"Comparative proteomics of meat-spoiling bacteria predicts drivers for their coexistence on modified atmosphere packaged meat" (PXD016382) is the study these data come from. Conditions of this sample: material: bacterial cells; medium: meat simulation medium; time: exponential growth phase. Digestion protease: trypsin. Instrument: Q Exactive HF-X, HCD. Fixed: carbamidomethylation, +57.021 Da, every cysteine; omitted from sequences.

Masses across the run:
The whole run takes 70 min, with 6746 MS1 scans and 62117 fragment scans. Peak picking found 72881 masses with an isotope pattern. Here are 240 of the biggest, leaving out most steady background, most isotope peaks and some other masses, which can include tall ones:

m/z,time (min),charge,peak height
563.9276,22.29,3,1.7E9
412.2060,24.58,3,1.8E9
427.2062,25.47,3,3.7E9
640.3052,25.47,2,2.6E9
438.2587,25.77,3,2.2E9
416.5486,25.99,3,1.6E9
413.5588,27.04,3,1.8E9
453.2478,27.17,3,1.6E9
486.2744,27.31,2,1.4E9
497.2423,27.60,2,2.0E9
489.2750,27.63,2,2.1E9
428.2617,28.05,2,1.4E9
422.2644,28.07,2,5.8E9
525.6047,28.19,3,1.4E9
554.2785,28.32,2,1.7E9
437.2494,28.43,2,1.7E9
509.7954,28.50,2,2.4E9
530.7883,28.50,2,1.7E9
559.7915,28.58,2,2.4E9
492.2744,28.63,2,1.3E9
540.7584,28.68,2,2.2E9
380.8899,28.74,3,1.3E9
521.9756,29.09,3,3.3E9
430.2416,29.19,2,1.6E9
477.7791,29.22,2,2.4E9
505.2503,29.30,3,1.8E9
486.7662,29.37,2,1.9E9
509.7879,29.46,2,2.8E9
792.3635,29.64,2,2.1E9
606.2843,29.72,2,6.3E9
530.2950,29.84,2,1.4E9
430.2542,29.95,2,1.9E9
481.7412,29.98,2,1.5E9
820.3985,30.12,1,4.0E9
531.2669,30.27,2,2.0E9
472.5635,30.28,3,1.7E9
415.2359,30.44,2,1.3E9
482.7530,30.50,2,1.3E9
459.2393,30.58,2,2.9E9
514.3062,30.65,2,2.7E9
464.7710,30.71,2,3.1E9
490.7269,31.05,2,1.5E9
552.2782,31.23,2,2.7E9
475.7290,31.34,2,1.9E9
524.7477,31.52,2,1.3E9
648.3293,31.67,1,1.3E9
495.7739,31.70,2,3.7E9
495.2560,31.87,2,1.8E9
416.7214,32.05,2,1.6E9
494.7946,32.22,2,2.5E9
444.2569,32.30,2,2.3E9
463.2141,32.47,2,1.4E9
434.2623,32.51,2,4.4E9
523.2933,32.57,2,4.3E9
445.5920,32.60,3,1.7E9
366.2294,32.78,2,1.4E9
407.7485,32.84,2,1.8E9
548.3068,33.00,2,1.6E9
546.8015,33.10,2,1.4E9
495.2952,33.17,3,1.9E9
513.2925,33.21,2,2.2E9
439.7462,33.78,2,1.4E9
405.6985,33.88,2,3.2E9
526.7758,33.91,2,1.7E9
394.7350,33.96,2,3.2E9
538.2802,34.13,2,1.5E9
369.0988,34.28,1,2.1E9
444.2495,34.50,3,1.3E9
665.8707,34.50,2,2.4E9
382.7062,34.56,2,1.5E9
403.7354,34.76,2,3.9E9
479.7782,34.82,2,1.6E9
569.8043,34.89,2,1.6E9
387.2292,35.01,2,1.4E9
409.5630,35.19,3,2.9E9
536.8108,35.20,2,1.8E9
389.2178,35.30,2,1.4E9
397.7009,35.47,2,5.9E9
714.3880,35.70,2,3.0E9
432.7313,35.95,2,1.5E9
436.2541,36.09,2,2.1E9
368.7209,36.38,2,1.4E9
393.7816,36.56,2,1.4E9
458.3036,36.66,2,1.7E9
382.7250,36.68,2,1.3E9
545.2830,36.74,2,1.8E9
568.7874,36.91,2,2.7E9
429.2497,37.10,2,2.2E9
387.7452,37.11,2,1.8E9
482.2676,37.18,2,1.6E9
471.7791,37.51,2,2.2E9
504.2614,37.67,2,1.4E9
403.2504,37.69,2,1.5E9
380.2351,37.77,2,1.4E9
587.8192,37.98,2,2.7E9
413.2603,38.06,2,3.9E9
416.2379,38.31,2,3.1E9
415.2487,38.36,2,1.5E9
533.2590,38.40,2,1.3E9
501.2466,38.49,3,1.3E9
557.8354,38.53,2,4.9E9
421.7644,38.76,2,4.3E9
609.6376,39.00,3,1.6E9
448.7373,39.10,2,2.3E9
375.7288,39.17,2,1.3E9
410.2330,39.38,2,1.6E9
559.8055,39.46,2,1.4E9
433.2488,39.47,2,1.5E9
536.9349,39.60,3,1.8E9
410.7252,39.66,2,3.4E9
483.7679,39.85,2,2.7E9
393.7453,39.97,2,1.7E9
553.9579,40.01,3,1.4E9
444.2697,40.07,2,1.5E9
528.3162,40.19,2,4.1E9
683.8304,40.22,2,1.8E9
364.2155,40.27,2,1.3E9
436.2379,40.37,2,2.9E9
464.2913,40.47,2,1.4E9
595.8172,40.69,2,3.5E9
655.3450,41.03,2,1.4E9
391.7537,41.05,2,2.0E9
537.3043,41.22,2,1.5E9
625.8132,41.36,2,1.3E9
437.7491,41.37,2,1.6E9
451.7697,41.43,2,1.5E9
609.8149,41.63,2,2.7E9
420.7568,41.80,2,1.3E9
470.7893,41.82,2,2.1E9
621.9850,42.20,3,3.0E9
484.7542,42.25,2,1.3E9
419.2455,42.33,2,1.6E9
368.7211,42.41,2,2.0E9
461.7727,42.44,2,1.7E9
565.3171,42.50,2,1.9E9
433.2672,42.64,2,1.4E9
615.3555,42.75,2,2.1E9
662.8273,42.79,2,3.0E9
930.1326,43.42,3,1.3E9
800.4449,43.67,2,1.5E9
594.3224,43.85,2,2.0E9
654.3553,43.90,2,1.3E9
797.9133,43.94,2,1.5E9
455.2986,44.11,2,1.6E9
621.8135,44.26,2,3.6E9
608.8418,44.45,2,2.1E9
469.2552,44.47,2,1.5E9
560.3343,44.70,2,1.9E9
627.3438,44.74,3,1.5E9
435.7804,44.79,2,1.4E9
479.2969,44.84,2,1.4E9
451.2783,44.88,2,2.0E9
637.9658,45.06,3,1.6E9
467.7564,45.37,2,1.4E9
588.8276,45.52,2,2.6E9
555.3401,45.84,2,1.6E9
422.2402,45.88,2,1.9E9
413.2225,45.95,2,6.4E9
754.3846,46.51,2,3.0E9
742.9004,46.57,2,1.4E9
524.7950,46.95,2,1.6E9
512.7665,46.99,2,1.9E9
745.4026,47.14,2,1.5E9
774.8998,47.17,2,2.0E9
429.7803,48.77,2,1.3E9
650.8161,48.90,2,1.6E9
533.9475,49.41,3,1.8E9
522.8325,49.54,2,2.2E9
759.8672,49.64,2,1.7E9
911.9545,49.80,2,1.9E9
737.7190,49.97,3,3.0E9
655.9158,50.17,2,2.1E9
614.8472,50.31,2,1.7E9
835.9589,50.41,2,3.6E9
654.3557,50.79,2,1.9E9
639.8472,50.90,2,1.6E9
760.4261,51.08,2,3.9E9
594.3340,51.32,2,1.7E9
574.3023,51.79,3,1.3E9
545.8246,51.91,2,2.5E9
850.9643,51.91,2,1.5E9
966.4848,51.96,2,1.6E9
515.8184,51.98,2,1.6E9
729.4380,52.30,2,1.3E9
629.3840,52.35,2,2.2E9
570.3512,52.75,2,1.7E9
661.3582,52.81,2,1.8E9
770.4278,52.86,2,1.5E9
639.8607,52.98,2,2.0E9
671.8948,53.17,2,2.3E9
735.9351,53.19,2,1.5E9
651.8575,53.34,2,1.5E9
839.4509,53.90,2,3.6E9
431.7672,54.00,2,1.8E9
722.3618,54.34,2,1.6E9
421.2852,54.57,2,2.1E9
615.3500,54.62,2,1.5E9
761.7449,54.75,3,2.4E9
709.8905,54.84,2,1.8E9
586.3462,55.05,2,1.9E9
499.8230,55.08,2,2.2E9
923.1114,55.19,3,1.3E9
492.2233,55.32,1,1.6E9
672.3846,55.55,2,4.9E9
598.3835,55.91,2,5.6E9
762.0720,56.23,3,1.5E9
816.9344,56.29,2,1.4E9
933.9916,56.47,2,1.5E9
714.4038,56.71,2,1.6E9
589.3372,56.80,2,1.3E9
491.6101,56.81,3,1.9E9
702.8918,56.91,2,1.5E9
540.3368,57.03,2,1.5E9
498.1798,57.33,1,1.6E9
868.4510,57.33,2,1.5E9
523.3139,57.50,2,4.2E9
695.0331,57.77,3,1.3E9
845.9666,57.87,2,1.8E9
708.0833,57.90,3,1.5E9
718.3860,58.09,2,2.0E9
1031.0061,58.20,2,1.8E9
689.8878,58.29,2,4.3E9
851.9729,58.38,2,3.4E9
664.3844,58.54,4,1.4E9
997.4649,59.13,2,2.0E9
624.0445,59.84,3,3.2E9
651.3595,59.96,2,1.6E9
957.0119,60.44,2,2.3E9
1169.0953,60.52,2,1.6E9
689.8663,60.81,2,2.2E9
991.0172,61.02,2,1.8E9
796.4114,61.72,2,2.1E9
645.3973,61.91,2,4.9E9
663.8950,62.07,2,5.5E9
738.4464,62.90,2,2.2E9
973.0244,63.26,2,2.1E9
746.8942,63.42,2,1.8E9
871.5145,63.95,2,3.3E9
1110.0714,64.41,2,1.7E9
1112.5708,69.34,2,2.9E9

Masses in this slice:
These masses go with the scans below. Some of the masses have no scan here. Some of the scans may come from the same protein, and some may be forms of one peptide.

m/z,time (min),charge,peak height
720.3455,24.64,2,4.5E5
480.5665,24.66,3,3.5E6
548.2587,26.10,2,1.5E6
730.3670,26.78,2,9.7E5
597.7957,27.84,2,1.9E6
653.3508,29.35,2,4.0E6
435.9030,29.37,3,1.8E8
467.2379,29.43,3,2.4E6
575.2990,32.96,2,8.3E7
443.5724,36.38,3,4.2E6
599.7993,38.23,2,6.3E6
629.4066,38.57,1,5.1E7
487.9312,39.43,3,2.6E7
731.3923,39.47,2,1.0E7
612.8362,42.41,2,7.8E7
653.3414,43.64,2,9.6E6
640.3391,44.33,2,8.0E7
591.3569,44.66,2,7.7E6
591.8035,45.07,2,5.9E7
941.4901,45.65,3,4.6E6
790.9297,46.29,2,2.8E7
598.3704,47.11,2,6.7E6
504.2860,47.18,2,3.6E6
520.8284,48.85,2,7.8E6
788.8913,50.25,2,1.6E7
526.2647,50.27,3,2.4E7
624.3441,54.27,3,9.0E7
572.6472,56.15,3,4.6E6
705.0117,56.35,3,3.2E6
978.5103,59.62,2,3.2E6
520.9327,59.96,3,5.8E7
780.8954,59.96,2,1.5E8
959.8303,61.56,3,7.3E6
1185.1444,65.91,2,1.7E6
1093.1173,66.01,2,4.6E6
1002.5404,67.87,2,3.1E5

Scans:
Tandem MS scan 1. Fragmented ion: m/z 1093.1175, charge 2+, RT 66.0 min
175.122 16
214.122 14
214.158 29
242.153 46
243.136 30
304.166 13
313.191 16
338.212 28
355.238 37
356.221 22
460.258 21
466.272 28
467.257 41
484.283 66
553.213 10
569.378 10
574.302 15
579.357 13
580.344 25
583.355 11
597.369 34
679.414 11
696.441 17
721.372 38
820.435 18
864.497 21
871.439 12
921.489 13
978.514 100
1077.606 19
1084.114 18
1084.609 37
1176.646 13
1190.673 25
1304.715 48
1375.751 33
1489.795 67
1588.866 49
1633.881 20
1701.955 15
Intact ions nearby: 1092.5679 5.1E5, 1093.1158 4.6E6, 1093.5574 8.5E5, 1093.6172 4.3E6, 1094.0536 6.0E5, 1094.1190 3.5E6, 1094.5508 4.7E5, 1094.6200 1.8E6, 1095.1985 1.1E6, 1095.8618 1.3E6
Assignments: 175.12 (y1), 304.17 (y2), 460.26 (y4), 574.30 (y5), 721.37 (y6), 820.44 (y7), 921.49 (y8), 978.51 (y9), 1190.67 (y11), 1304.72 (y12), 1375.75 (y13), 1489.80 (y14), 1588.87 (y15), 1701.96 (y16), 242.15 (b2), 355.24 (b3), 484.28 (b4), 597.37 (b5), 696.44 (b6), 338.21 (b3-NH3), 466.27 (b4-H2O), 467.26 (b4-NH3), 579.36 (b5-H2O), 580.34 (b5-NH3), 679.41 (b6-NH3), 864.50 (b8-NH3), 1077.61 (b10-NH3), 214.16 (a2), 1084.11 (p-H2O^2), 1084.61 (p-NH3^2), 214.12 (int VN), 243.14 (int LE), 356.22 (int LLE)
Ranking: {"QLLEIVNANVIGTVFNGVER": "near certain, 99%"}

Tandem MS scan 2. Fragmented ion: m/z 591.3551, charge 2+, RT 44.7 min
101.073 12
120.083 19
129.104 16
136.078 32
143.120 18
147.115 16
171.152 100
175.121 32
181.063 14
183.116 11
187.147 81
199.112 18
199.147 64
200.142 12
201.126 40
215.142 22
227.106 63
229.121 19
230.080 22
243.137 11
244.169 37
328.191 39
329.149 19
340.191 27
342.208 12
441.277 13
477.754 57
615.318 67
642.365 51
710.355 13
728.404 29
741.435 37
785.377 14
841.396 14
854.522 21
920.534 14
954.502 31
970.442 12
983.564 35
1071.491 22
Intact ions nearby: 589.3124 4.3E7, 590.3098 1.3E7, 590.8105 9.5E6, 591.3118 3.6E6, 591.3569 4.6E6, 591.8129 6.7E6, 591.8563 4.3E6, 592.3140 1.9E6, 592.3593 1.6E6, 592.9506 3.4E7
Assignments: 147.12 (y1), 244.17 (y2), 642.37 (y6), 741.44 (y7), 854.52 (y8), 983.56 (y9), 199.15 (b2), 328.19 (b3), 441.28 (b4), 129.10 (y1-H2O), 920.53 (b9-H2O), 171.15 (a2), 342.21 (int VEL)
Ranking: {"VVELVGNNLPK": "near certain, 99%"}

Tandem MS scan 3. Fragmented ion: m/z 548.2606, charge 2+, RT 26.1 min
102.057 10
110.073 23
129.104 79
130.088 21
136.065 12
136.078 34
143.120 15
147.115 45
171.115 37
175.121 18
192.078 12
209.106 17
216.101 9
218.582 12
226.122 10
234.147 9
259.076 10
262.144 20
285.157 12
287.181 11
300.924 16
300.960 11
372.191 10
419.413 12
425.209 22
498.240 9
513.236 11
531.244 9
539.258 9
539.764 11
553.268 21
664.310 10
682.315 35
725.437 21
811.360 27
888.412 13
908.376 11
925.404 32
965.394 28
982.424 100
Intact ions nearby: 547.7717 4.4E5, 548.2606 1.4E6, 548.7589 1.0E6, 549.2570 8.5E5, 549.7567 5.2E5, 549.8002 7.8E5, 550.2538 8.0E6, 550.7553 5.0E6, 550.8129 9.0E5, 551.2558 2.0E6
Assignments: 147.12 (y1), 262.14 (y2), 425.21 (y3), 553.27 (y4), 682.32 (y5), 811.36 (y6), 925.40 (y7), 982.42 (y8), 171.12 (b2), 285.16 (b3), 129.10 (y1-H2O), 130.09 (y1-NH3), 908.38 (y7-NH3), 965.39 (y8-NH3), 143.12 (a2), 539.26 (p-H2O^2), 102.06 (imm. E), 136.08 (imm. Y), 539.76 (p-H2O^2 M+1)
Ranking: {"LGNEEQYDK": "near certain, 99%"}

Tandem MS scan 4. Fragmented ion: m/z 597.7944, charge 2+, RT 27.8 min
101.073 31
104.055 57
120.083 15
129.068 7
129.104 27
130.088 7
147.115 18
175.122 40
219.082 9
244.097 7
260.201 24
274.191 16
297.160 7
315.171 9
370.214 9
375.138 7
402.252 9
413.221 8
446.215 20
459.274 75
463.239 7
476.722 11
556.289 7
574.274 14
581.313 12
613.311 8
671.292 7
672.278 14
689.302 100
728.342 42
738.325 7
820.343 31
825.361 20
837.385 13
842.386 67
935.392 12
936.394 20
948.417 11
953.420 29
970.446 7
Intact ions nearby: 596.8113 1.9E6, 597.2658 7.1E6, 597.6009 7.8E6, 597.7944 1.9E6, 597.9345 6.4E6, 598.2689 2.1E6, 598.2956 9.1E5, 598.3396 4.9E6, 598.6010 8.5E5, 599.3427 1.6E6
Assignments: 147.12 (y1), 260.20 (y2), 820.34 (b7), 935.39 (b8), 130.09 (y1-NH3), 120.08 (imm. F)
Ranking: {"GDFEKENDIK": "very likely, 90%"}

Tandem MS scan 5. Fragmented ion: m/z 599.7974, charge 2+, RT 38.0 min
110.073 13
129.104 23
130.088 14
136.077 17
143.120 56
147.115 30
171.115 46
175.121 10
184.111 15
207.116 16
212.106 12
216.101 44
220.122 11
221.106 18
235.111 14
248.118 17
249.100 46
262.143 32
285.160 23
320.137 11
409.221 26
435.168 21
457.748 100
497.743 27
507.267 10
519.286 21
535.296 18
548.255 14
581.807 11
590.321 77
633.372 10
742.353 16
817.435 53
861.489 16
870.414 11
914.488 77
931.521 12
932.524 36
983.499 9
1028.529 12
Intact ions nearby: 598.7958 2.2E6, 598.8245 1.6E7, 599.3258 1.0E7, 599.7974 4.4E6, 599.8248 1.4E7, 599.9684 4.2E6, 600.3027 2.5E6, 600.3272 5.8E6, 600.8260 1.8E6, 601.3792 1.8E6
Assignments: 147.12 (y1), 262.14 (y2), 742.35 (y6), 870.41 (y7), 983.50 (y8), 216.10 (b2), 129.10 (y1-H2O), 130.09 (y1-NH3)
Ranking: {"TNIQFSM[+15.9949]VDK": "very likely, 90%"}

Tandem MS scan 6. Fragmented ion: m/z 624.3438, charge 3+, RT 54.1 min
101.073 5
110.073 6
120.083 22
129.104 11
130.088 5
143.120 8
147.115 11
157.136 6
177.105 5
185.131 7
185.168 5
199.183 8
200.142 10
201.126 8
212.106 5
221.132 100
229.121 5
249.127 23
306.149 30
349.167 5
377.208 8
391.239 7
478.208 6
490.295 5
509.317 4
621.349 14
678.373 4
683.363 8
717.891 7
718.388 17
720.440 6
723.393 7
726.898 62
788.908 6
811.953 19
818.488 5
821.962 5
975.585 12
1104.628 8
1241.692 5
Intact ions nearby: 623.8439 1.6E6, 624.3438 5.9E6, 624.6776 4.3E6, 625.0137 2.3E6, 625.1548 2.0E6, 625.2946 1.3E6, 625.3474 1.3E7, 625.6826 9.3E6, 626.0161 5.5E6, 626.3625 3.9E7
Assignments: 147.12 (y1), 377.21 (y3), 490.30 (y4), 975.59 (y9), 1104.63 (y10), 1241.69 (y11), 621.35 (y11^2), 678.37 (y12^2), 726.90 (y13^2), 811.95 (y15^2), 249.13 (b2), 306.15 (b3), 129.10 (y1-H2O), 130.09 (y1-NH3), 717.89 (y13-H2O^2), 718.39 (y13-NH3^2), 221.13 (a2), 212.11 (int PN), 349.17 (int PNH), 478.21 (int PNHE), 110.07 (imm. H), 120.08 (imm. F)
Ranking: {"TFGIPNHEGLTTLLTEK": "near certain, 99%"}

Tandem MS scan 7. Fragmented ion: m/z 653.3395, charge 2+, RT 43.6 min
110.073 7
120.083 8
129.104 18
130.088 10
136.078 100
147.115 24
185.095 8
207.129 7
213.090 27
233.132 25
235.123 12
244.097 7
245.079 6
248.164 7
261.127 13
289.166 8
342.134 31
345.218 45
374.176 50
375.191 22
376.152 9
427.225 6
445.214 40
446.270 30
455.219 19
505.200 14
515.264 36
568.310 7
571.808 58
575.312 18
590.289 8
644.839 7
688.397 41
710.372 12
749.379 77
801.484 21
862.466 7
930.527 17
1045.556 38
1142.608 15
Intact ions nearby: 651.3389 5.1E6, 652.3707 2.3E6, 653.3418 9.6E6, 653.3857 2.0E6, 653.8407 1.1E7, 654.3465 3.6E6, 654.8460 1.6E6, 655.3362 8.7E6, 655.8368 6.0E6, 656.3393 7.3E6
Assignments: 147.12 (y1), 248.16 (y2), 345.22 (y3), 446.27 (y4), 575.31 (y5), 688.40 (y6), 801.48 (y7), 930.53 (y8), 1045.56 (y9), 1142.61 (y10), 571.81 (y10^2), 261.13 (b2), 376.15 (b3), 505.20 (b4), 129.10 (y1-H2O), 130.09 (y1-NH3), 233.13 (a2), 185.10 (int PD-CO), 213.09 (int PD), 245.08 (int DE), 342.13 (int PDE), 455.22 (int PDEI), 136.08 (imm. Y)
Ranking: {"YPDEILETPTK": "near certain, 99%"}

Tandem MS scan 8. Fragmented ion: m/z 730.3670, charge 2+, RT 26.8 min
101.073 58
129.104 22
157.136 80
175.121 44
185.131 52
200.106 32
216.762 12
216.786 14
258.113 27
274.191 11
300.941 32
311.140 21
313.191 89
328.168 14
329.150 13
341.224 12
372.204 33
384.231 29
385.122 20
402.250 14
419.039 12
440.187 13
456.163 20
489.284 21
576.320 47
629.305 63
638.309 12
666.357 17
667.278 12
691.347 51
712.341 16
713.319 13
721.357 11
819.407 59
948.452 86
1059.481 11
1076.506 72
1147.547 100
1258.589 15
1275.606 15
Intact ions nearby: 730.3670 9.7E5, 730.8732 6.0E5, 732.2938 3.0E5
Assignments: 175.12 (y1), 274.19 (y2), 402.25 (y4), 489.28 (y5), 576.32 (y6), 691.35 (y7), 819.41 (y8), 948.45 (y9), 1076.51 (y10), 1147.55 (y11), 1275.61 (y12), 638.31 (y12^2), 185.13 (b2), 313.19 (b3), 384.23 (b4), 1059.48 (y10-NH3), 1258.59 (y12-NH3), 629.31 (y12-H2O^2), 157.14 (a2), 200.11 (int QA), 258.11 (int QE), 311.14 (int AQE-H2O), 328.17 (int QAQ), 329.15 (int AQE), 101.07 (imm. Q)
Ranking: {"AIQAQEQDSSGAVR": "very likely, 90%"}

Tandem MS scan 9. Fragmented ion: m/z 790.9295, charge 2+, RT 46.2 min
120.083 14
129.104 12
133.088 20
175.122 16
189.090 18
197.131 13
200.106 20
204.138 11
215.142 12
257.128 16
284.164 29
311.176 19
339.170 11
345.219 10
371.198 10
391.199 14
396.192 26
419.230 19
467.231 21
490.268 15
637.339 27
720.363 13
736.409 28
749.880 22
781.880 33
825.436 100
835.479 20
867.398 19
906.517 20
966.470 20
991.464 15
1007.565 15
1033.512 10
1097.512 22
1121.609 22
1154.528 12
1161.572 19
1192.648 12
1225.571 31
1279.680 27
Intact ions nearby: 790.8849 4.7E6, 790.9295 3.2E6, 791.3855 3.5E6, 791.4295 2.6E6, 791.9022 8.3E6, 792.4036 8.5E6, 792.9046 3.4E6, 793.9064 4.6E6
Assignments: 204.14 (y2), 419.23 (y4), 490.27 (y5), 637.34 (y6), 736.41 (y7), 835.48 (y8), 906.52 (y9), 1007.57 (y10), 1121.61 (y11), 1192.65 (y12), 1279.68 (y13), 189.09 (b2), 129.10 (y1-H2O), 284.16 (b3-H2O), 371.20 (b4-H2O), 120.08 (imm. F)
Ranking: {"STISANTAVVFASQGK": "near certain, 99%"}
Likely co-fragmented peptide: QAGVGAMVM[+15.9949]SEISER, 2+, precursor 790.88. Ions: 175.12 (y1), 200.11 (b2), 257.13 (b3), 391.20 (y3), 720.36 (y6), 867.40 (y7), 966.47 (y8), 1097.51 (y9), 1225.57 (y11)

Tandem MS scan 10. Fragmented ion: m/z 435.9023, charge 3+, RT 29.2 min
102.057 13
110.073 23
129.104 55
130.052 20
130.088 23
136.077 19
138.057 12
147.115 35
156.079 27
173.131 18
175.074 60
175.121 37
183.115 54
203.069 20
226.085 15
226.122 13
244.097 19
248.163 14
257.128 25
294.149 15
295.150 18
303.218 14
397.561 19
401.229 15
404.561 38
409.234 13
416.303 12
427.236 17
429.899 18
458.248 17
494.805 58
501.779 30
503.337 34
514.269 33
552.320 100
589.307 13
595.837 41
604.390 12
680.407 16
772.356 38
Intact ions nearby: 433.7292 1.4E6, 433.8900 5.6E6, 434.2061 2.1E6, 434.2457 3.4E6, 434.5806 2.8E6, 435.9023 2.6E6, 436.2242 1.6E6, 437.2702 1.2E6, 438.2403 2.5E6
Assignments: 175.12 (y1), 303.22 (y2), 416.30 (y3), 503.34 (y4), 604.39 (y5), 494.81 (y8^2), 552.32 (y9^2), 595.84 (y10^2), 397.56 (y10^3), 203.07 (b2), 175.07 (a2), 429.90 (p-H2O^3)
Ranking: {"DSDDRLTSLKR": "near certain, 99%"}

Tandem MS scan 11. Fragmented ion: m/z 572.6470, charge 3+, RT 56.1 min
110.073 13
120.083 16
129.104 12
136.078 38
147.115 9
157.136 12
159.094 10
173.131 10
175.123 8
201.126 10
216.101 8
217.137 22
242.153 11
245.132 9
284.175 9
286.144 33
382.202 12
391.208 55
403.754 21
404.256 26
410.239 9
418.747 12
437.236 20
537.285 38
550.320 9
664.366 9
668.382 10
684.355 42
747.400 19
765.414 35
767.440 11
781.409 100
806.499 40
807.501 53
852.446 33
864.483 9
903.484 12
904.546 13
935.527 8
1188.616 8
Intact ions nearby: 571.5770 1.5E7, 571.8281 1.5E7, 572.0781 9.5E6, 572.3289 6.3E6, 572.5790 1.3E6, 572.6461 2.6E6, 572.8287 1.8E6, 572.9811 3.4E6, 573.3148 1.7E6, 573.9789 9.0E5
Assignments: 175.12 (y1), 537.29 (y4), 684.36 (y5), 781.41 (y6), 391.21 (y6^2), 852.45 (y7), 437.24 (b3), 550.32 (b4), 664.37 (b5), 765.41 (b6), 864.48 (b7), 935.53 (b8), 382.20 (y6-H2O^2), 747.40 (b6-H2O), 173.13 (int TV-CO), 201.13 (int TV), 216.10 (int NT), 217.14 (int PF-CO), 245.13 (int PF), 110.07 (imm. H), 120.08 (imm. F), 159.09 (imm. W)
Ranking: {"WIHINTVAPFTNFR": "near certain, 99%"}

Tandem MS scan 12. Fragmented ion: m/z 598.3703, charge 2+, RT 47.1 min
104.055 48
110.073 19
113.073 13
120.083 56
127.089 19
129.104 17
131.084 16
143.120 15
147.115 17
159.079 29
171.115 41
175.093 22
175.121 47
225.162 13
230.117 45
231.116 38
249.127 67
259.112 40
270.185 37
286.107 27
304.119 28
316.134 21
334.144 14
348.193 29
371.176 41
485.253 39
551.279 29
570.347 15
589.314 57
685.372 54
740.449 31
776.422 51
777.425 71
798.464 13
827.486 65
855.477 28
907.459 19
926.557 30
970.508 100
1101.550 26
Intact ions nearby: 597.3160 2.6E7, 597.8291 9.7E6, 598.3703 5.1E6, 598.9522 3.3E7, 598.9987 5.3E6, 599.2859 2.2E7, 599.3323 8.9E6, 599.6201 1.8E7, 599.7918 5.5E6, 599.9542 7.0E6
Assignments: 175.12 (y1), 570.35 (y5), 740.45 (y7), 827.49 (y8), 926.56 (y9), 171.12 (b2), 270.19 (b3), 143.12 (a2)
Ranking: {"VAVVSGLIANPR": "near certain, 99%"}

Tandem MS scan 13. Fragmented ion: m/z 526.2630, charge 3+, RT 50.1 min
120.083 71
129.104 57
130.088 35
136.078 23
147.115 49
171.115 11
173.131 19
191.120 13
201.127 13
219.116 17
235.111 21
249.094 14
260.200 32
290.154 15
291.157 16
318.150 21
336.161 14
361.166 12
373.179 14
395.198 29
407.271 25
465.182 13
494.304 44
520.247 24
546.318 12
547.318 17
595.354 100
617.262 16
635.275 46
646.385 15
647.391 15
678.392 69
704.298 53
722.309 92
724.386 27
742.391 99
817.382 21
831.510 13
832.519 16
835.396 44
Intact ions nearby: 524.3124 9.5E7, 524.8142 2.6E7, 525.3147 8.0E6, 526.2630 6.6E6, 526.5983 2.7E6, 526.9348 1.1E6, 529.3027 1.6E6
Assignments: 147.12 (y1), 260.20 (y2), 407.27 (y3), 494.30 (y4), 595.35 (y5), 742.39 (y6), 373.18 (b3), 520.25 (b4), 635.28 (b5), 722.31 (b6), 835.40 (b7), 129.10 (y1-H2O), 130.09 (y1-NH3), 678.39 (y6-CH4SO), 724.39 (y6-H2O), 617.26 (b5-H2O), 704.30 (b6-H2O), 817.38 (b7-H2O), 173.13 (int SL-CO), 201.13 (int SL), 235.11 (int SF), 249.09 (int M[+15.9949]T), 318.15 (int TSF-H2O), 336.16 (int TSF), 120.08 (imm. F)
Ranking: {"KEDFDSLM[+15.9949]TSFLK": "near certain, 99%"}

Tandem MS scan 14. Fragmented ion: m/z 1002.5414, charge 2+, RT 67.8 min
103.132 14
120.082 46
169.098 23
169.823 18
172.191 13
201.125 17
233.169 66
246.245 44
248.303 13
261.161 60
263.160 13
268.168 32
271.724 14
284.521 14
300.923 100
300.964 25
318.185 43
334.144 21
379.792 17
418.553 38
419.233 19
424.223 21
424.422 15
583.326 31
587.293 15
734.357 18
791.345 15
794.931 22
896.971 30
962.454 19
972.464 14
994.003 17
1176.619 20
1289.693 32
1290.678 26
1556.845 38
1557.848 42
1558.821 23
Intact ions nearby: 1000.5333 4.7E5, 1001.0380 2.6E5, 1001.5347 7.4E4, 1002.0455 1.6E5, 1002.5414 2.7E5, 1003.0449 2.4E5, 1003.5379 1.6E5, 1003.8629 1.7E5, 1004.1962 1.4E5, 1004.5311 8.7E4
Assignments: 424.22 (y3), 587.29 (y4), 734.36 (y5), 1289.69 (y10), 1556.85 (y13), 261.16 (b2), 318.19 (b3), 233.17 (a2), 268.17 (int PAV), 334.14 (int FGE), 120.08 (imm. F), 1557.85 (y13 M+1)
Ranking: {"IFGEPAVIETLVFYYNK picked at isotope +1": "very likely, 90%"}

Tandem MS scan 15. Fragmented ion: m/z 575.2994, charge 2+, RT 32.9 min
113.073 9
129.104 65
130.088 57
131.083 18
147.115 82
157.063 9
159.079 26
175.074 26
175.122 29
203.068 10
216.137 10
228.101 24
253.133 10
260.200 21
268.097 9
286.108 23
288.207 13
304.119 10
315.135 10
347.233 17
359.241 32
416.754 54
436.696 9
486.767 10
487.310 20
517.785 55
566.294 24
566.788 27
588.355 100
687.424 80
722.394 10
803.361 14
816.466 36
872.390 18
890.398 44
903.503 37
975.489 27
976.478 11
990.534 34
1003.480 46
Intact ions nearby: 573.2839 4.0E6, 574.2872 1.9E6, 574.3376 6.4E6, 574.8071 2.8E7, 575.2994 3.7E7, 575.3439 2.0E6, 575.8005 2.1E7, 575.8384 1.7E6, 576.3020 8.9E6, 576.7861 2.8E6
Against scan 10, the neutral mass is about 156.10 Da lighter. Shared peaks include that scan's b2. Shifted by that mass, divided by the ion's charge: scan 10's y2 to 147.12 (y1 here), y3 to 260.20 (y2 here), y4 to 347.23 (y3 here), y8^2 to 416.75 (y7^2 here), y10^2 to 517.79 (y9^2 here).
Assignments: 147.12 (y1), 260.20 (y2), 347.23 (y3), 359.24 (y6^2), 416.75 (y7^2), 517.79 (y9^2), 203.07 (b2), 803.36 (b7), 890.40 (b8), 1003.48 (b9), 129.10 (y1-H2O), 130.09 (y1-NH3), 872.39 (b8-H2O), 436.70 (b8-H2O^2), 175.07 (a2), 975.49 (a9), 566.29 (p-H2O^2), 566.79 (p-NH3^2)
Ranking: {"DSDDRLTSLK": "near certain, 99%"}
Likely co-fragmented peptide: ASSSEVTQAIR, 2+, precursor 574.81. Ions: 159.08 (b2), 175.12 (y1), 288.21 (y2), 588.36 (y5), 687.42 (y6), 816.47 (y7), 903.50 (y8), 990.53 (y9)

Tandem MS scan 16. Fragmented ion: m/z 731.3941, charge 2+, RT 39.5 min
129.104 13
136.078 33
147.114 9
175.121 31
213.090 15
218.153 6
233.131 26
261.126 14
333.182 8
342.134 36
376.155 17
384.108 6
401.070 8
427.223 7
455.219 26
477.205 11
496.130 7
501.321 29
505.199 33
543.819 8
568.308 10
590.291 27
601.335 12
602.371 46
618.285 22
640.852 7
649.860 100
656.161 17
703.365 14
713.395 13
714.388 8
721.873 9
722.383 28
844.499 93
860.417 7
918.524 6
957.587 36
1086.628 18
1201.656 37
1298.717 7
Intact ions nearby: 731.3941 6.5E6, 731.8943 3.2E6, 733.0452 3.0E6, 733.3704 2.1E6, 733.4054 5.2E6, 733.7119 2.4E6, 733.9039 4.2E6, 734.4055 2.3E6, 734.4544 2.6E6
Compared with scan 7, the neutral mass is about 156.11 Da heavier. Recurring here: that scan's b2, b3 and b4. Shifted by that mass: scan 7's y3 to 501.32 (y4 here), y4 to 602.37 (y5 here), y6 to 844.50 (y7 here), y7 to 957.59 (y8 here), y8 to 1086.63 (y9 here).
Assignments: 175.12 (y1), 501.32 (y4), 602.37 (y5), 844.50 (y7), 957.59 (y8), 1086.63 (y9), 543.82 (y9^2), 1201.66 (y10), 601.34 (y10^2), 1298.72 (y11), 649.86 (y11^2), 261.13 (b2), 376.16 (b3), 505.20 (b4), 618.29 (b5), 860.42 (b7), 713.40 (y6-H2O), 714.39 (y6-NH3), 640.85 (y11-H2O^2), 233.13 (a2), 477.21 (a4), 590.29 (a5), 722.38 (p-H2O^2), 213.09 (int PD), 342.13 (int PDE), 455.22 (int PDEI), 568.31 (int PDEIL), 136.08 (imm. Y)
Ranking: {"YPDEILETPTKR": "near certain, 99%"}

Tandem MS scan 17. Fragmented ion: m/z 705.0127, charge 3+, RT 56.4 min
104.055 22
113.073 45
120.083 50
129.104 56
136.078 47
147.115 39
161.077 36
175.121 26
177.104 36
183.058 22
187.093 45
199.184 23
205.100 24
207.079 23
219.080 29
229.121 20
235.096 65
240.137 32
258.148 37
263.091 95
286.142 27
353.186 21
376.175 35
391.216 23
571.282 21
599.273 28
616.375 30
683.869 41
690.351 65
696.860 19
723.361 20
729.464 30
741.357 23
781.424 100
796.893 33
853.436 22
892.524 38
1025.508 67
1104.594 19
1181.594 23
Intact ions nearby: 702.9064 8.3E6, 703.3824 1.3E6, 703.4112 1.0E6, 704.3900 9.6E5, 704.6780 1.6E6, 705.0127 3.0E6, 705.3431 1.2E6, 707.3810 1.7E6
Assignments: 175.12 (y1), 571.28 (y4), 286.14 (y4^2), 781.42 (y6), 391.22 (y6^2), 1181.59 (y10), 690.35 (y12^2), 263.09 (b2), 376.18 (b3), 235.10 (a2), 599.27 (int PTN[+0.9840]GLD), 104.06 (imm. M)
Ranking: {"MMILDEPTN[+0.9840]GLDPLMQHR picked at isotope +1": "toss-up, 55%"}

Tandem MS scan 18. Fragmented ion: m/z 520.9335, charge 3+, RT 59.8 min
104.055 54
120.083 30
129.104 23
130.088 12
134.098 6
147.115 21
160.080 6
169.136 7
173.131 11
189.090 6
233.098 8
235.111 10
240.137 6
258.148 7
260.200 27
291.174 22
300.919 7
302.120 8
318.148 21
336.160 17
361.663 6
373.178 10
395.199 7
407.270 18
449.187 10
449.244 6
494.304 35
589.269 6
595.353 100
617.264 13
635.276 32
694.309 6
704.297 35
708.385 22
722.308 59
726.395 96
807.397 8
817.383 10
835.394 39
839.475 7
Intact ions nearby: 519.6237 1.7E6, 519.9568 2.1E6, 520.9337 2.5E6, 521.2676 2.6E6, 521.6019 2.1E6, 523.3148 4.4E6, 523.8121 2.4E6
Compared with scan 13, the neutral mass is about 15.99 Da lighter. Recurring here: that scan's b5, b6, b7, y1, y2, y3, y4 and y5. Moved by the same mass: scan 13's y6 to 726.40.
Assignments: 147.12 (y1), 260.20 (y2), 407.27 (y3), 494.30 (y4), 595.35 (y5), 726.40 (y6), 839.48 (y7), 258.15 (b2), 373.18 (b3), 635.28 (b5), 722.31 (b6), 835.39 (b7), 129.10 (y1-H2O), 130.09 (y1-NH3), 708.39 (y6-H2O), 240.14 (b2-H2O), 617.26 (b5-H2O), 704.30 (b6-H2O), 817.38 (b7-H2O), 694.31 (a6), 807.40 (a7), 189.09 (int TS), 233.10 (int MT), 235.11 (int SF), 318.15 (int TSF-H2O), 336.16 (int TSF), 449.24 (int TSFL), 104.06 (imm. M), 120.08 (imm. F)
Ranking: {"KEDFDSLMTSFLK": "near certain, 99%"}

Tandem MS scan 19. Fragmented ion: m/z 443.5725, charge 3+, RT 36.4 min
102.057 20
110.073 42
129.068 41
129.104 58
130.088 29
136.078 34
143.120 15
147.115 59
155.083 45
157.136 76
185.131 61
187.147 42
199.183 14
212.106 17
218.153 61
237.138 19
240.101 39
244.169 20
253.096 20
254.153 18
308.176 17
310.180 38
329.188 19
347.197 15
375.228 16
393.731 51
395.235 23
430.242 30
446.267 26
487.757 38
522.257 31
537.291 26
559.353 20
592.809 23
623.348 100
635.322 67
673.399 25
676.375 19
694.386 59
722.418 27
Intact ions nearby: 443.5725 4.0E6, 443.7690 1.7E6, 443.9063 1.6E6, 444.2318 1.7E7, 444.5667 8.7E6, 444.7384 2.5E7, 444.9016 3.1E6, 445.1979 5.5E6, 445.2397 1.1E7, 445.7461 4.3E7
Assignments: 147.12 (y1), 310.18 (y2), 522.26 (y4), 308.18 (b3), 130.09 (y1-NH3), 143.12 (a2), 110.07 (imm. H), 136.08 (imm. Y)
Ranking: {"GLHVTTPTPDYK": "very likely, 90%"}

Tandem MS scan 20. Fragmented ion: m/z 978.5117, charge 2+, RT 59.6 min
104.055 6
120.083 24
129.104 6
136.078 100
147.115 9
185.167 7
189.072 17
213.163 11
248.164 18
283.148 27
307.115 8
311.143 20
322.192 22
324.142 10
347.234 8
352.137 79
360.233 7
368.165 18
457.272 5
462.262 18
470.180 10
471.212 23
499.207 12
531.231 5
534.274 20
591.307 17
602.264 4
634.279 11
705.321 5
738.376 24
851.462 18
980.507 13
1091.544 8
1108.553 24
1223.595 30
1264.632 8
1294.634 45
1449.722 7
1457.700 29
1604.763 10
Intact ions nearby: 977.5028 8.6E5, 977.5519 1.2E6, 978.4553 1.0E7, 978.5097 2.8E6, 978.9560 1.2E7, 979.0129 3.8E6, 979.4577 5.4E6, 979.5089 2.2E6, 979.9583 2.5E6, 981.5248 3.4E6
Assignments: 322.19 (y2), 534.27 (y4), 1264.63 (y12), 1449.72 (y15), 213.16 (b2), 360.23 (b3), 185.17 (a2), 120.08 (imm. F)
Ranking: {"IVFFGGAGVSTESGIPDFR": "very likely, 90%"}

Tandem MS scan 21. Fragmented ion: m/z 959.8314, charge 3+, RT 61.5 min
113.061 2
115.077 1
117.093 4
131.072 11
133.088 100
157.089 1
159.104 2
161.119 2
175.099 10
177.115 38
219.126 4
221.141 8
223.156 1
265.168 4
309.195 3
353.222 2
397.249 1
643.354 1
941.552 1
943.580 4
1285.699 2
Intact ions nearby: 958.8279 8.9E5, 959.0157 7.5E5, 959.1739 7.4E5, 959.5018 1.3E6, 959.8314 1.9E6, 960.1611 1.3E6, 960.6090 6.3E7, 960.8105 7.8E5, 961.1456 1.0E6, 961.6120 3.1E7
Assignments: 1285.70 (y11), 643.35 (y11^2)
Ranking: {"SADGLFNQELNTTVTPEEIVSHSFLK picked at isotope +1": "long shot, 30%"}

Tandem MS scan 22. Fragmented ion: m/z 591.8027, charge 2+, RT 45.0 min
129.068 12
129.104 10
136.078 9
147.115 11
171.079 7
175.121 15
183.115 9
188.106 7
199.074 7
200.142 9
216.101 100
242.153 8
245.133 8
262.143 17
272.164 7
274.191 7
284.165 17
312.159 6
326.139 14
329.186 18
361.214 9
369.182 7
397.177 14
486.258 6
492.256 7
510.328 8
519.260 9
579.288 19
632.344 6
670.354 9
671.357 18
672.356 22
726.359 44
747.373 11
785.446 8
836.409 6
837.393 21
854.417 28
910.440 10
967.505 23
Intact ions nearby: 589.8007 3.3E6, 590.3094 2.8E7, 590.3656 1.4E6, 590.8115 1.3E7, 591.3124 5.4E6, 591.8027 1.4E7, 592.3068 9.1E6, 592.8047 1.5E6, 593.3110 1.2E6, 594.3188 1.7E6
Against scan 5, the neutral mass is about 15.99 Da lighter. Shared peaks include that scan's b2, y1 and y2. Moved by the same mass: scan 5's y6 to 726.36, y7 to 854.42, y8 to 967.51.
Assignments: 147.12 (y1), 262.14 (y2), 361.21 (y3), 492.26 (y4), 579.29 (y5), 726.36 (y6), 854.42 (y7), 967.51 (y8), 216.10 (b2), 329.19 (b3), 129.10 (y1-H2O), 836.41 (y7-H2O), 837.39 (y7-NH3), 199.07 (b2-NH3), 312.16 (b3-NH3), 188.11 (a2), 242.15 (int IQ)
Ranking: {"TNIQFSMVDK": "near certain, 99%"}

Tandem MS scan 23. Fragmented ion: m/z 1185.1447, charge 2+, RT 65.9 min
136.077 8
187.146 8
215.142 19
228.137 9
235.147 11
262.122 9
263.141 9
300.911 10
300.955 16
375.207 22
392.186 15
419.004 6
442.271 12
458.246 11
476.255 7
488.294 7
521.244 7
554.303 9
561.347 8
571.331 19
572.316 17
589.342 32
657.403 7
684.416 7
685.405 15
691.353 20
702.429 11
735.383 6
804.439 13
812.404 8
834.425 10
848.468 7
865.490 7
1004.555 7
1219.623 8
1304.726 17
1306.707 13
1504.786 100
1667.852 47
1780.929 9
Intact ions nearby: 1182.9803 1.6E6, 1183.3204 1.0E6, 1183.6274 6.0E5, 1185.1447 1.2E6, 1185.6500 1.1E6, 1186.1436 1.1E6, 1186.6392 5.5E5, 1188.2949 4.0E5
Assignments: 521.24 (y4), 691.35 (y6), 804.44 (y7), 1004.56 (y9), 1504.79 (y15), 1667.85 (y16), 834.43 (y16^2), 1780.93 (y17), 215.14 (b2), 442.27 (b4), 589.34 (b5), 702.43 (b6), 865.49 (b7), 571.33 (b5-H2O), 572.32 (b5-NH3), 684.42 (b6-H2O), 685.41 (b6-NH3), 848.47 (b7-NH3), 187.15 (a2), 561.35 (a5), 228.14 (int LN), 262.12 (int NF), 375.21 (int LNF), 488.29 (int LLNF), 136.08 (imm. Y)
Ranking: {"TLLNFIYPTSGSASILGLDCVK": "very likely, 90%"}

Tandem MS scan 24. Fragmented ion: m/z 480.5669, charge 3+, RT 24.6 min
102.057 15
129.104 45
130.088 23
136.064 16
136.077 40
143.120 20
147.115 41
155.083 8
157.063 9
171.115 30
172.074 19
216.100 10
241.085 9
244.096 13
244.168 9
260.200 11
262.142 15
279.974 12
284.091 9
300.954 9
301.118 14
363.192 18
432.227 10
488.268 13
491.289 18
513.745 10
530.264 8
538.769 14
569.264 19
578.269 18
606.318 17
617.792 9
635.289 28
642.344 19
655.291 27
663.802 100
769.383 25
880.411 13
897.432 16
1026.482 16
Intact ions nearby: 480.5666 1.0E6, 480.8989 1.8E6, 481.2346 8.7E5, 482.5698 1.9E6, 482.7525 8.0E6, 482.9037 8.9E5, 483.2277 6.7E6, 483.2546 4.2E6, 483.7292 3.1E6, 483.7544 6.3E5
Compared with scan 3, the neutral mass is about 344.17 Da heavier. The peaks in common include that scan's b2, y1 and y2. Shifted by that mass: scan 3's y3 to 769.38 (y6 here), y4 to 897.43 (y7 here), y5 to 1026.48 (y8 here).
Assignments: 147.12 (y1), 262.14 (y2), 363.19 (y3), 491.29 (y4), 606.32 (y5), 769.38 (y6), 897.43 (y7), 1026.48 (y8), 513.75 (y8^2), 578.27 (y9^2), 635.29 (y10^2), 663.80 (y11^2), 171.12 (b2), 129.10 (y1-H2O), 130.09 (y1-NH3), 880.41 (y7-NH3), 569.26 (y9-H2O^2), 655.29 (y11-NH3^2), 143.12 (a2), 172.07 (int GN), 216.10 (int NE-CO), 244.10 (int NE), 301.12 (int GNE), 102.06 (imm. E), 136.08 (imm. Y)
Ranking: {"LGNEEQYDKTDK": "near certain, 99%"}

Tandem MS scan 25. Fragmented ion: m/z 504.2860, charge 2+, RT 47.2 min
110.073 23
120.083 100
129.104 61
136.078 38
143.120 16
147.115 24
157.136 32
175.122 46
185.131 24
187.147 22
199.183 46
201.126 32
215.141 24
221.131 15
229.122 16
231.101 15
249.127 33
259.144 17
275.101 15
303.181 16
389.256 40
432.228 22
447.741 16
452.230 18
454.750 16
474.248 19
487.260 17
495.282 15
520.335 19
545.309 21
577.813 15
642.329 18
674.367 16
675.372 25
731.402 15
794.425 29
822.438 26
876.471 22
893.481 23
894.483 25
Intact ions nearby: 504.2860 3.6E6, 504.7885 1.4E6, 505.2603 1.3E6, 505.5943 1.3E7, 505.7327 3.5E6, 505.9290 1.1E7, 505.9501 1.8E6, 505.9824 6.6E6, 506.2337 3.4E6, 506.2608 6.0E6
Assignments: 175.12 (y1), 495.28 (p-H2O^2), 120.08 (imm. F)
Ranking: {"TDGTVFVIR": "toss-up, 60%"}

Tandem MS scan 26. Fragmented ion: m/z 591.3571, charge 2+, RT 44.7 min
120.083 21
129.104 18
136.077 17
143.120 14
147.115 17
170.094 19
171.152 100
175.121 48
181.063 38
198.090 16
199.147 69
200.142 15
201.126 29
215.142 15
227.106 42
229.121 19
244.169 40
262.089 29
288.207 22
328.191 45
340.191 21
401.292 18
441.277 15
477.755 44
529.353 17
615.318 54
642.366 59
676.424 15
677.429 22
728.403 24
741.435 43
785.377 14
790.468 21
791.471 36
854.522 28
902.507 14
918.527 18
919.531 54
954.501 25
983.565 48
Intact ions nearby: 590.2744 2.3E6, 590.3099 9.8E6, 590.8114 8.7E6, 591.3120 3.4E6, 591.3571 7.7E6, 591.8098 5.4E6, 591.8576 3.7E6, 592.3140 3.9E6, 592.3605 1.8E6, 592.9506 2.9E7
The same precursor as scan 2 and at about the same time. The peaks in common include that scan's b3, b4, y1, y2, y6, y7, y8 and y9.
Assignments: 147.12 (y1), 244.17 (y2), 642.37 (y6), 741.44 (y7), 854.52 (y8), 983.57 (y9), 199.15 (b2), 328.19 (b3), 441.28 (b4), 129.10 (y1-H2O), 171.15 (a2)
Ranking: {"VVELVGNNLPK": "near certain, 99%"}
Likely co-fragmented peptide: NM[+15.9949]QNFQLLR, 2+, precursor 590.31. Ions: 175.12 (y1), 262.09 (b2), 288.21 (y2), 401.29 (y3), 529.35 (y4), 676.42 (y5), 790.47 (y6), 918.53 (y7)

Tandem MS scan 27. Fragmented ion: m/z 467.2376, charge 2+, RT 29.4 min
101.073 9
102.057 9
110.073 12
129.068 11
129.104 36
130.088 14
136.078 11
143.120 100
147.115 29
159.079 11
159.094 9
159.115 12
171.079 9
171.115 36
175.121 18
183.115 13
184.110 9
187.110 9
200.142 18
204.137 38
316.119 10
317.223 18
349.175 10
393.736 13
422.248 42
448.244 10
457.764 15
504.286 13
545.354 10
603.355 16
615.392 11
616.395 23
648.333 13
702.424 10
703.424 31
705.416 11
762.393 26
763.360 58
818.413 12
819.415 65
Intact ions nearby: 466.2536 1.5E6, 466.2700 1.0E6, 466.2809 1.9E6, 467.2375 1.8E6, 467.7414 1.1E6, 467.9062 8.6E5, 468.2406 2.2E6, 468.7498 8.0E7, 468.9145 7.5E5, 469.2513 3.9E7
Assignments: 147.12 (y1), 448.24 (y4), 648.33 (y6), 763.36 (y7), 171.12 (b2), 129.10 (y1-H2O), 130.09 (y1-NH3), 143.12 (a2), 316.12 (int DAE), 102.06 (imm. E)
Ranking: {"AVDAETAEK": "likely, 80%"}

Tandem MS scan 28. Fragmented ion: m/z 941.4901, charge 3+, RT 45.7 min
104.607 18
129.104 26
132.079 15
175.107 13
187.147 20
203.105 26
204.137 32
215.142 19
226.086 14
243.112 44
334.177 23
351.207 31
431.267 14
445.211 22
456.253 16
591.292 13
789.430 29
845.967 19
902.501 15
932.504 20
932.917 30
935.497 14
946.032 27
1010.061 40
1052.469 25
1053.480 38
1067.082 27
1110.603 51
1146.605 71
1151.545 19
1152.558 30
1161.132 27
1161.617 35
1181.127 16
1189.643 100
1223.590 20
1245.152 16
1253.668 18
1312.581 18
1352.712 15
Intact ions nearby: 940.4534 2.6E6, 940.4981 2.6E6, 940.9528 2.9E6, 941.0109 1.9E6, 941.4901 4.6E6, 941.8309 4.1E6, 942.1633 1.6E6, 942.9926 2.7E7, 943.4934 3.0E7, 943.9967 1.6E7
Assignments: 935.50 (y8), 1146.61 (y10), 789.43 (y14^2), 845.97 (y15^2), 946.03 (y17^2), 1010.06 (y19^2), 1067.08 (y20^2), 1110.60 (y21^2), 1161.13 (y22^2), 1189.64 (y23^2), 1253.67 (y24^2), 203.11 (b2), 445.21 (b4), 1181.13 (y23-NH3^2), 1245.15 (y24-NH3^2), 1352.71 (y26-NH3^2), 175.11 (a2), 243.11 (int NGA)
Ranking: {"TTNQGTSNGASLITTTKPNSVVAEQFR": "very likely, 90%"}

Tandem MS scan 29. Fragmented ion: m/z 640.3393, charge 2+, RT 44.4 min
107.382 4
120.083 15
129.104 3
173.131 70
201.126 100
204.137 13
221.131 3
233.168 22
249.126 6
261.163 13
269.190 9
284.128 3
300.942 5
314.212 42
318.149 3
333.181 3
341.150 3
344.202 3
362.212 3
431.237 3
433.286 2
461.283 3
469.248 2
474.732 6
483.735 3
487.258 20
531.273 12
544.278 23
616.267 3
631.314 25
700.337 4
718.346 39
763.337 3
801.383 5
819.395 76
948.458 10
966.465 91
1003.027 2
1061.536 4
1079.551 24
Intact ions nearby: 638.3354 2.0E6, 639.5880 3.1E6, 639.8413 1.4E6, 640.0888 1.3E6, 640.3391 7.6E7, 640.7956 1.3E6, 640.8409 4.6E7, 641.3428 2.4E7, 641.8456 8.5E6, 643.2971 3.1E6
Assignments: 204.14 (y2), 333.18 (y3), 487.26 (y5), 544.28 (y6), 631.31 (y7), 718.35 (y8), 819.40 (y9), 966.47 (y10), 483.74 (y10^2), 1079.55 (y11), 201.13 (b2), 314.21 (b3), 461.28 (b4), 129.10 (y1-H2O), 469.25 (y5-H2O), 700.34 (y8-H2O), 801.38 (y9-H2O), 948.46 (y10-H2O), 474.73 (y10-H2O^2), 1061.54 (y11-H2O), 531.27 (y11-H2O^2), 173.13 (a2), 433.29 (a4), 221.13 (int FT-CO), 233.17 (int IF-CO), 249.13 (int FT), 261.16 (int IF), 284.13 (int PGE), 341.15 (int GPGE), 344.20 (int IFT-H2O), 362.21 (int IFT), 120.08 (imm. F)
Ranking: {"SLIFTSSGPGEGK": "near certain, 99%"}

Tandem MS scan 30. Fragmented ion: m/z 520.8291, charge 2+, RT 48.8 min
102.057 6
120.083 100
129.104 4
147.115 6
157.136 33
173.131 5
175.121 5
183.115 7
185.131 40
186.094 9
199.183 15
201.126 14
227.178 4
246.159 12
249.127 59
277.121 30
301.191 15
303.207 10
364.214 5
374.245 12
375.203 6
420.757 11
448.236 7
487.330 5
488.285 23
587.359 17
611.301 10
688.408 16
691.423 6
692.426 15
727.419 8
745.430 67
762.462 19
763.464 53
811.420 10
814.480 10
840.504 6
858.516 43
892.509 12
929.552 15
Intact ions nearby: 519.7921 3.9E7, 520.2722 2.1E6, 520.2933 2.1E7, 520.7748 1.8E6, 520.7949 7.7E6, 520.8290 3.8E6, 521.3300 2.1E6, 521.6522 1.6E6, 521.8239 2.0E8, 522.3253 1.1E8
Assignments: 147.12 (y1), 301.19 (y3), 814.48 (y8), 227.18 (b2), 199.18 (a2)
Ranking: {"LITEGLLPGK": "very likely, 90%"}

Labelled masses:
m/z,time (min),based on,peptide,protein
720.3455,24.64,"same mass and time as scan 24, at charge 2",LGNEEQYDKTDK,Maltodextrin-binding protein (A0AAW8R9B7)
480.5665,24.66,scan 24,LGNEEQYDKTDK,Maltodextrin-binding protein (A0AAW8R9B7)
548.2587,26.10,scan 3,LGNEEQYDK,Maltodextrin-binding protein (A0AAW8R9B7)
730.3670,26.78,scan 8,AIQAQEQDSSGAVR,Phosphate-binding protein (A0A5F0N5T7)
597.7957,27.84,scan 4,GDFEKENDIK,Maltodextrin-binding protein (A0AAW8R9B7)
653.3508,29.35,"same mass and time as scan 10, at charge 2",DSDDRLTSLKR,RNA-binding protein S1 (A0A2R8A3D4)
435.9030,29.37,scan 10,DSDDRLTSLKR,RNA-binding protein S1 (A0A2R8A3D4)
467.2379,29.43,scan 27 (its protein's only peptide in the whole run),AVDAETAEK (uncertain),"spg of Streptococcus sp., a contaminant, if the peptide is right (rests on one peptide)"
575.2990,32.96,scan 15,DSDDRLTSLK,RNA-binding protein S1 (A0A2R8A3D4)
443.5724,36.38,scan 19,GLHVTTPTPDYK,Cytoplasmic protein (A0A7Z8CZS0)
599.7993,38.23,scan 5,TNIQFSM[+15.9949]VDK,Tyrosine-protein kinase CpsD (A0A2R7ZYZ3)
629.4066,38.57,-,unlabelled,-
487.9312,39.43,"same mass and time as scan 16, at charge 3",YPDEILETPTKR,def
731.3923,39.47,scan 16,YPDEILETPTKR,def
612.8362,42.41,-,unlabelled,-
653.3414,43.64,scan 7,YPDEILETPTK,def
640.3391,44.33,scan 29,SLIFTSSGPGEGK,Tyrosine-protein kinase CpsD (A0A2R7ZYZ3)
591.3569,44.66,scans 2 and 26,VVELVGNNLPK,ABC transporter ATP-binding protein (A0A7Z8CZ40)
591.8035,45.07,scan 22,TNIQFSMVDK,Tyrosine-protein kinase CpsD (A0A2R7ZYZ3)
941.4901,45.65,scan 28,TTNQGTSNGASLITTTKPNSVVAEQFR,Tyrosine-protein kinase CpsD (A0A2R7ZYZ3)
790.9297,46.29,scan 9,STISANTAVVFASQGK,Tyrosine-protein kinase CpsD (A0A2R7ZYZ3)
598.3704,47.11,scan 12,VAVVSGLIANPR,ABC transporter ATP-binding protein (A0A7Z8CZ40)
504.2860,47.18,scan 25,TDGTVFVIR (uncertain),"a variant or close relative of Tyrosine-protein kinase CpsD (A0A2R7ZYZ3), if the peptide is right"
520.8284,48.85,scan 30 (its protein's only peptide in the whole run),LITEGLLPGK,6-phospho-beta-glucosidase (A0A7Z8CZU3) (rests on one peptide)
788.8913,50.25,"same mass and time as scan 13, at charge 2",KEDFDSLM[+15.9949]TSFLK,RNA-binding protein S1 (A0A2R8A3D4)
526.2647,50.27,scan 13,KEDFDSLM[+15.9949]TSFLK,RNA-binding protein S1 (A0A2R8A3D4)
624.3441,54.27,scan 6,TFGIPNHEGLTTLLTEK,Tyrosine-protein kinase CpsD (A0A2R7ZYZ3)
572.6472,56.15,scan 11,WIHINTVAPFTNFR,Cytoplasmic protein (A0A7Z8CZS0)
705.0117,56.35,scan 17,MMILDEPTN[+0.9840]GLDPLMQHR picked at isotope +1 (uncertain),"ABC transporter ATP-binding protein (A0A7Z8CZ40), if the peptide is right"
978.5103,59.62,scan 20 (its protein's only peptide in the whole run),IVFFGGAGVSTESGIPDFR,protein acetyllysine N-acetyltransferase (A0A7Z8CWY5) (rests on one peptide)
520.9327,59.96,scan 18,KEDFDSLMTSFLK,RNA-binding protein S1 (A0A2R8A3D4)
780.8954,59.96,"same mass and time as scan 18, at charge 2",KEDFDSLMTSFLK,RNA-binding protein S1 (A0A2R8A3D4)
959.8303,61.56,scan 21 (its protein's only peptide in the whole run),SADGLFNQELNTTVTPEEIVSHSFLK picked at isotope +1 (only a guess),"protein acetyllysine N-acetyltransferase (A0A7Z8CWY5), if the peptide is right (rests on one peptide)"
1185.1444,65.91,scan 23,TLLNFIYPTSGSASILGLDCVK,ABC transporter ATP-binding protein (A0A7Z8CZ40)
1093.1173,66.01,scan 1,QLLEIVNANVIGTVFNGVER,Tyrosine-protein kinase CpsD (A0A2R7ZYZ3)
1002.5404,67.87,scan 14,IFGEPAVIETLVFYYNK picked at isotope +1,Maltodextrin-binding protein (A0AAW8R9B7)

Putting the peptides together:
- Scans 1, 5, 6, 9, 22, 28 and 29: 6 peptides of Tyrosine-protein kinase CpsD (CKN69_01920, A0A2R7ZYZ3). These scans cover residues 7-33, 37-46, 50-78, 95-111 and 204-223 of its 239 residues. Scan 25 may belong here too.
- Scans 2, 12, 23 and 26: 3 peptides of ABC transporter ATP-binding protein (CKN69_07625, A0A7Z8CZ40). These scans cover residues 48-69, 139-150 and 223-233 of its 295 residues. Scan 17 may belong here too.
- Scans 3, 4, 14 and 24: 4 peptides of Maltodextrin-binding protein (MX635_04035, A0AAW8R9B7). These scans cover residues 59-68, 117-128 and 137-153 of its 421 residues.
- Scans 7 and 16: 2 peptides of Peptide deformylase (def, A0AAW8RDC9). These scans cover residues 9-20 of its 163 residues.
- Scans 10, 13, 15 and 18: 3 peptides of RNA-binding protein S1 (CKN69_09270, A0A2R8A3D4). These scans cover residues 129-152 of its 166 residues.
- Scans 11 and 19: 2 peptides of Cytoplasmic protein (CKN69_04720, A0A7Z8CZS0). These scans cover residues 68-79 and 145-158 of its 176 residues.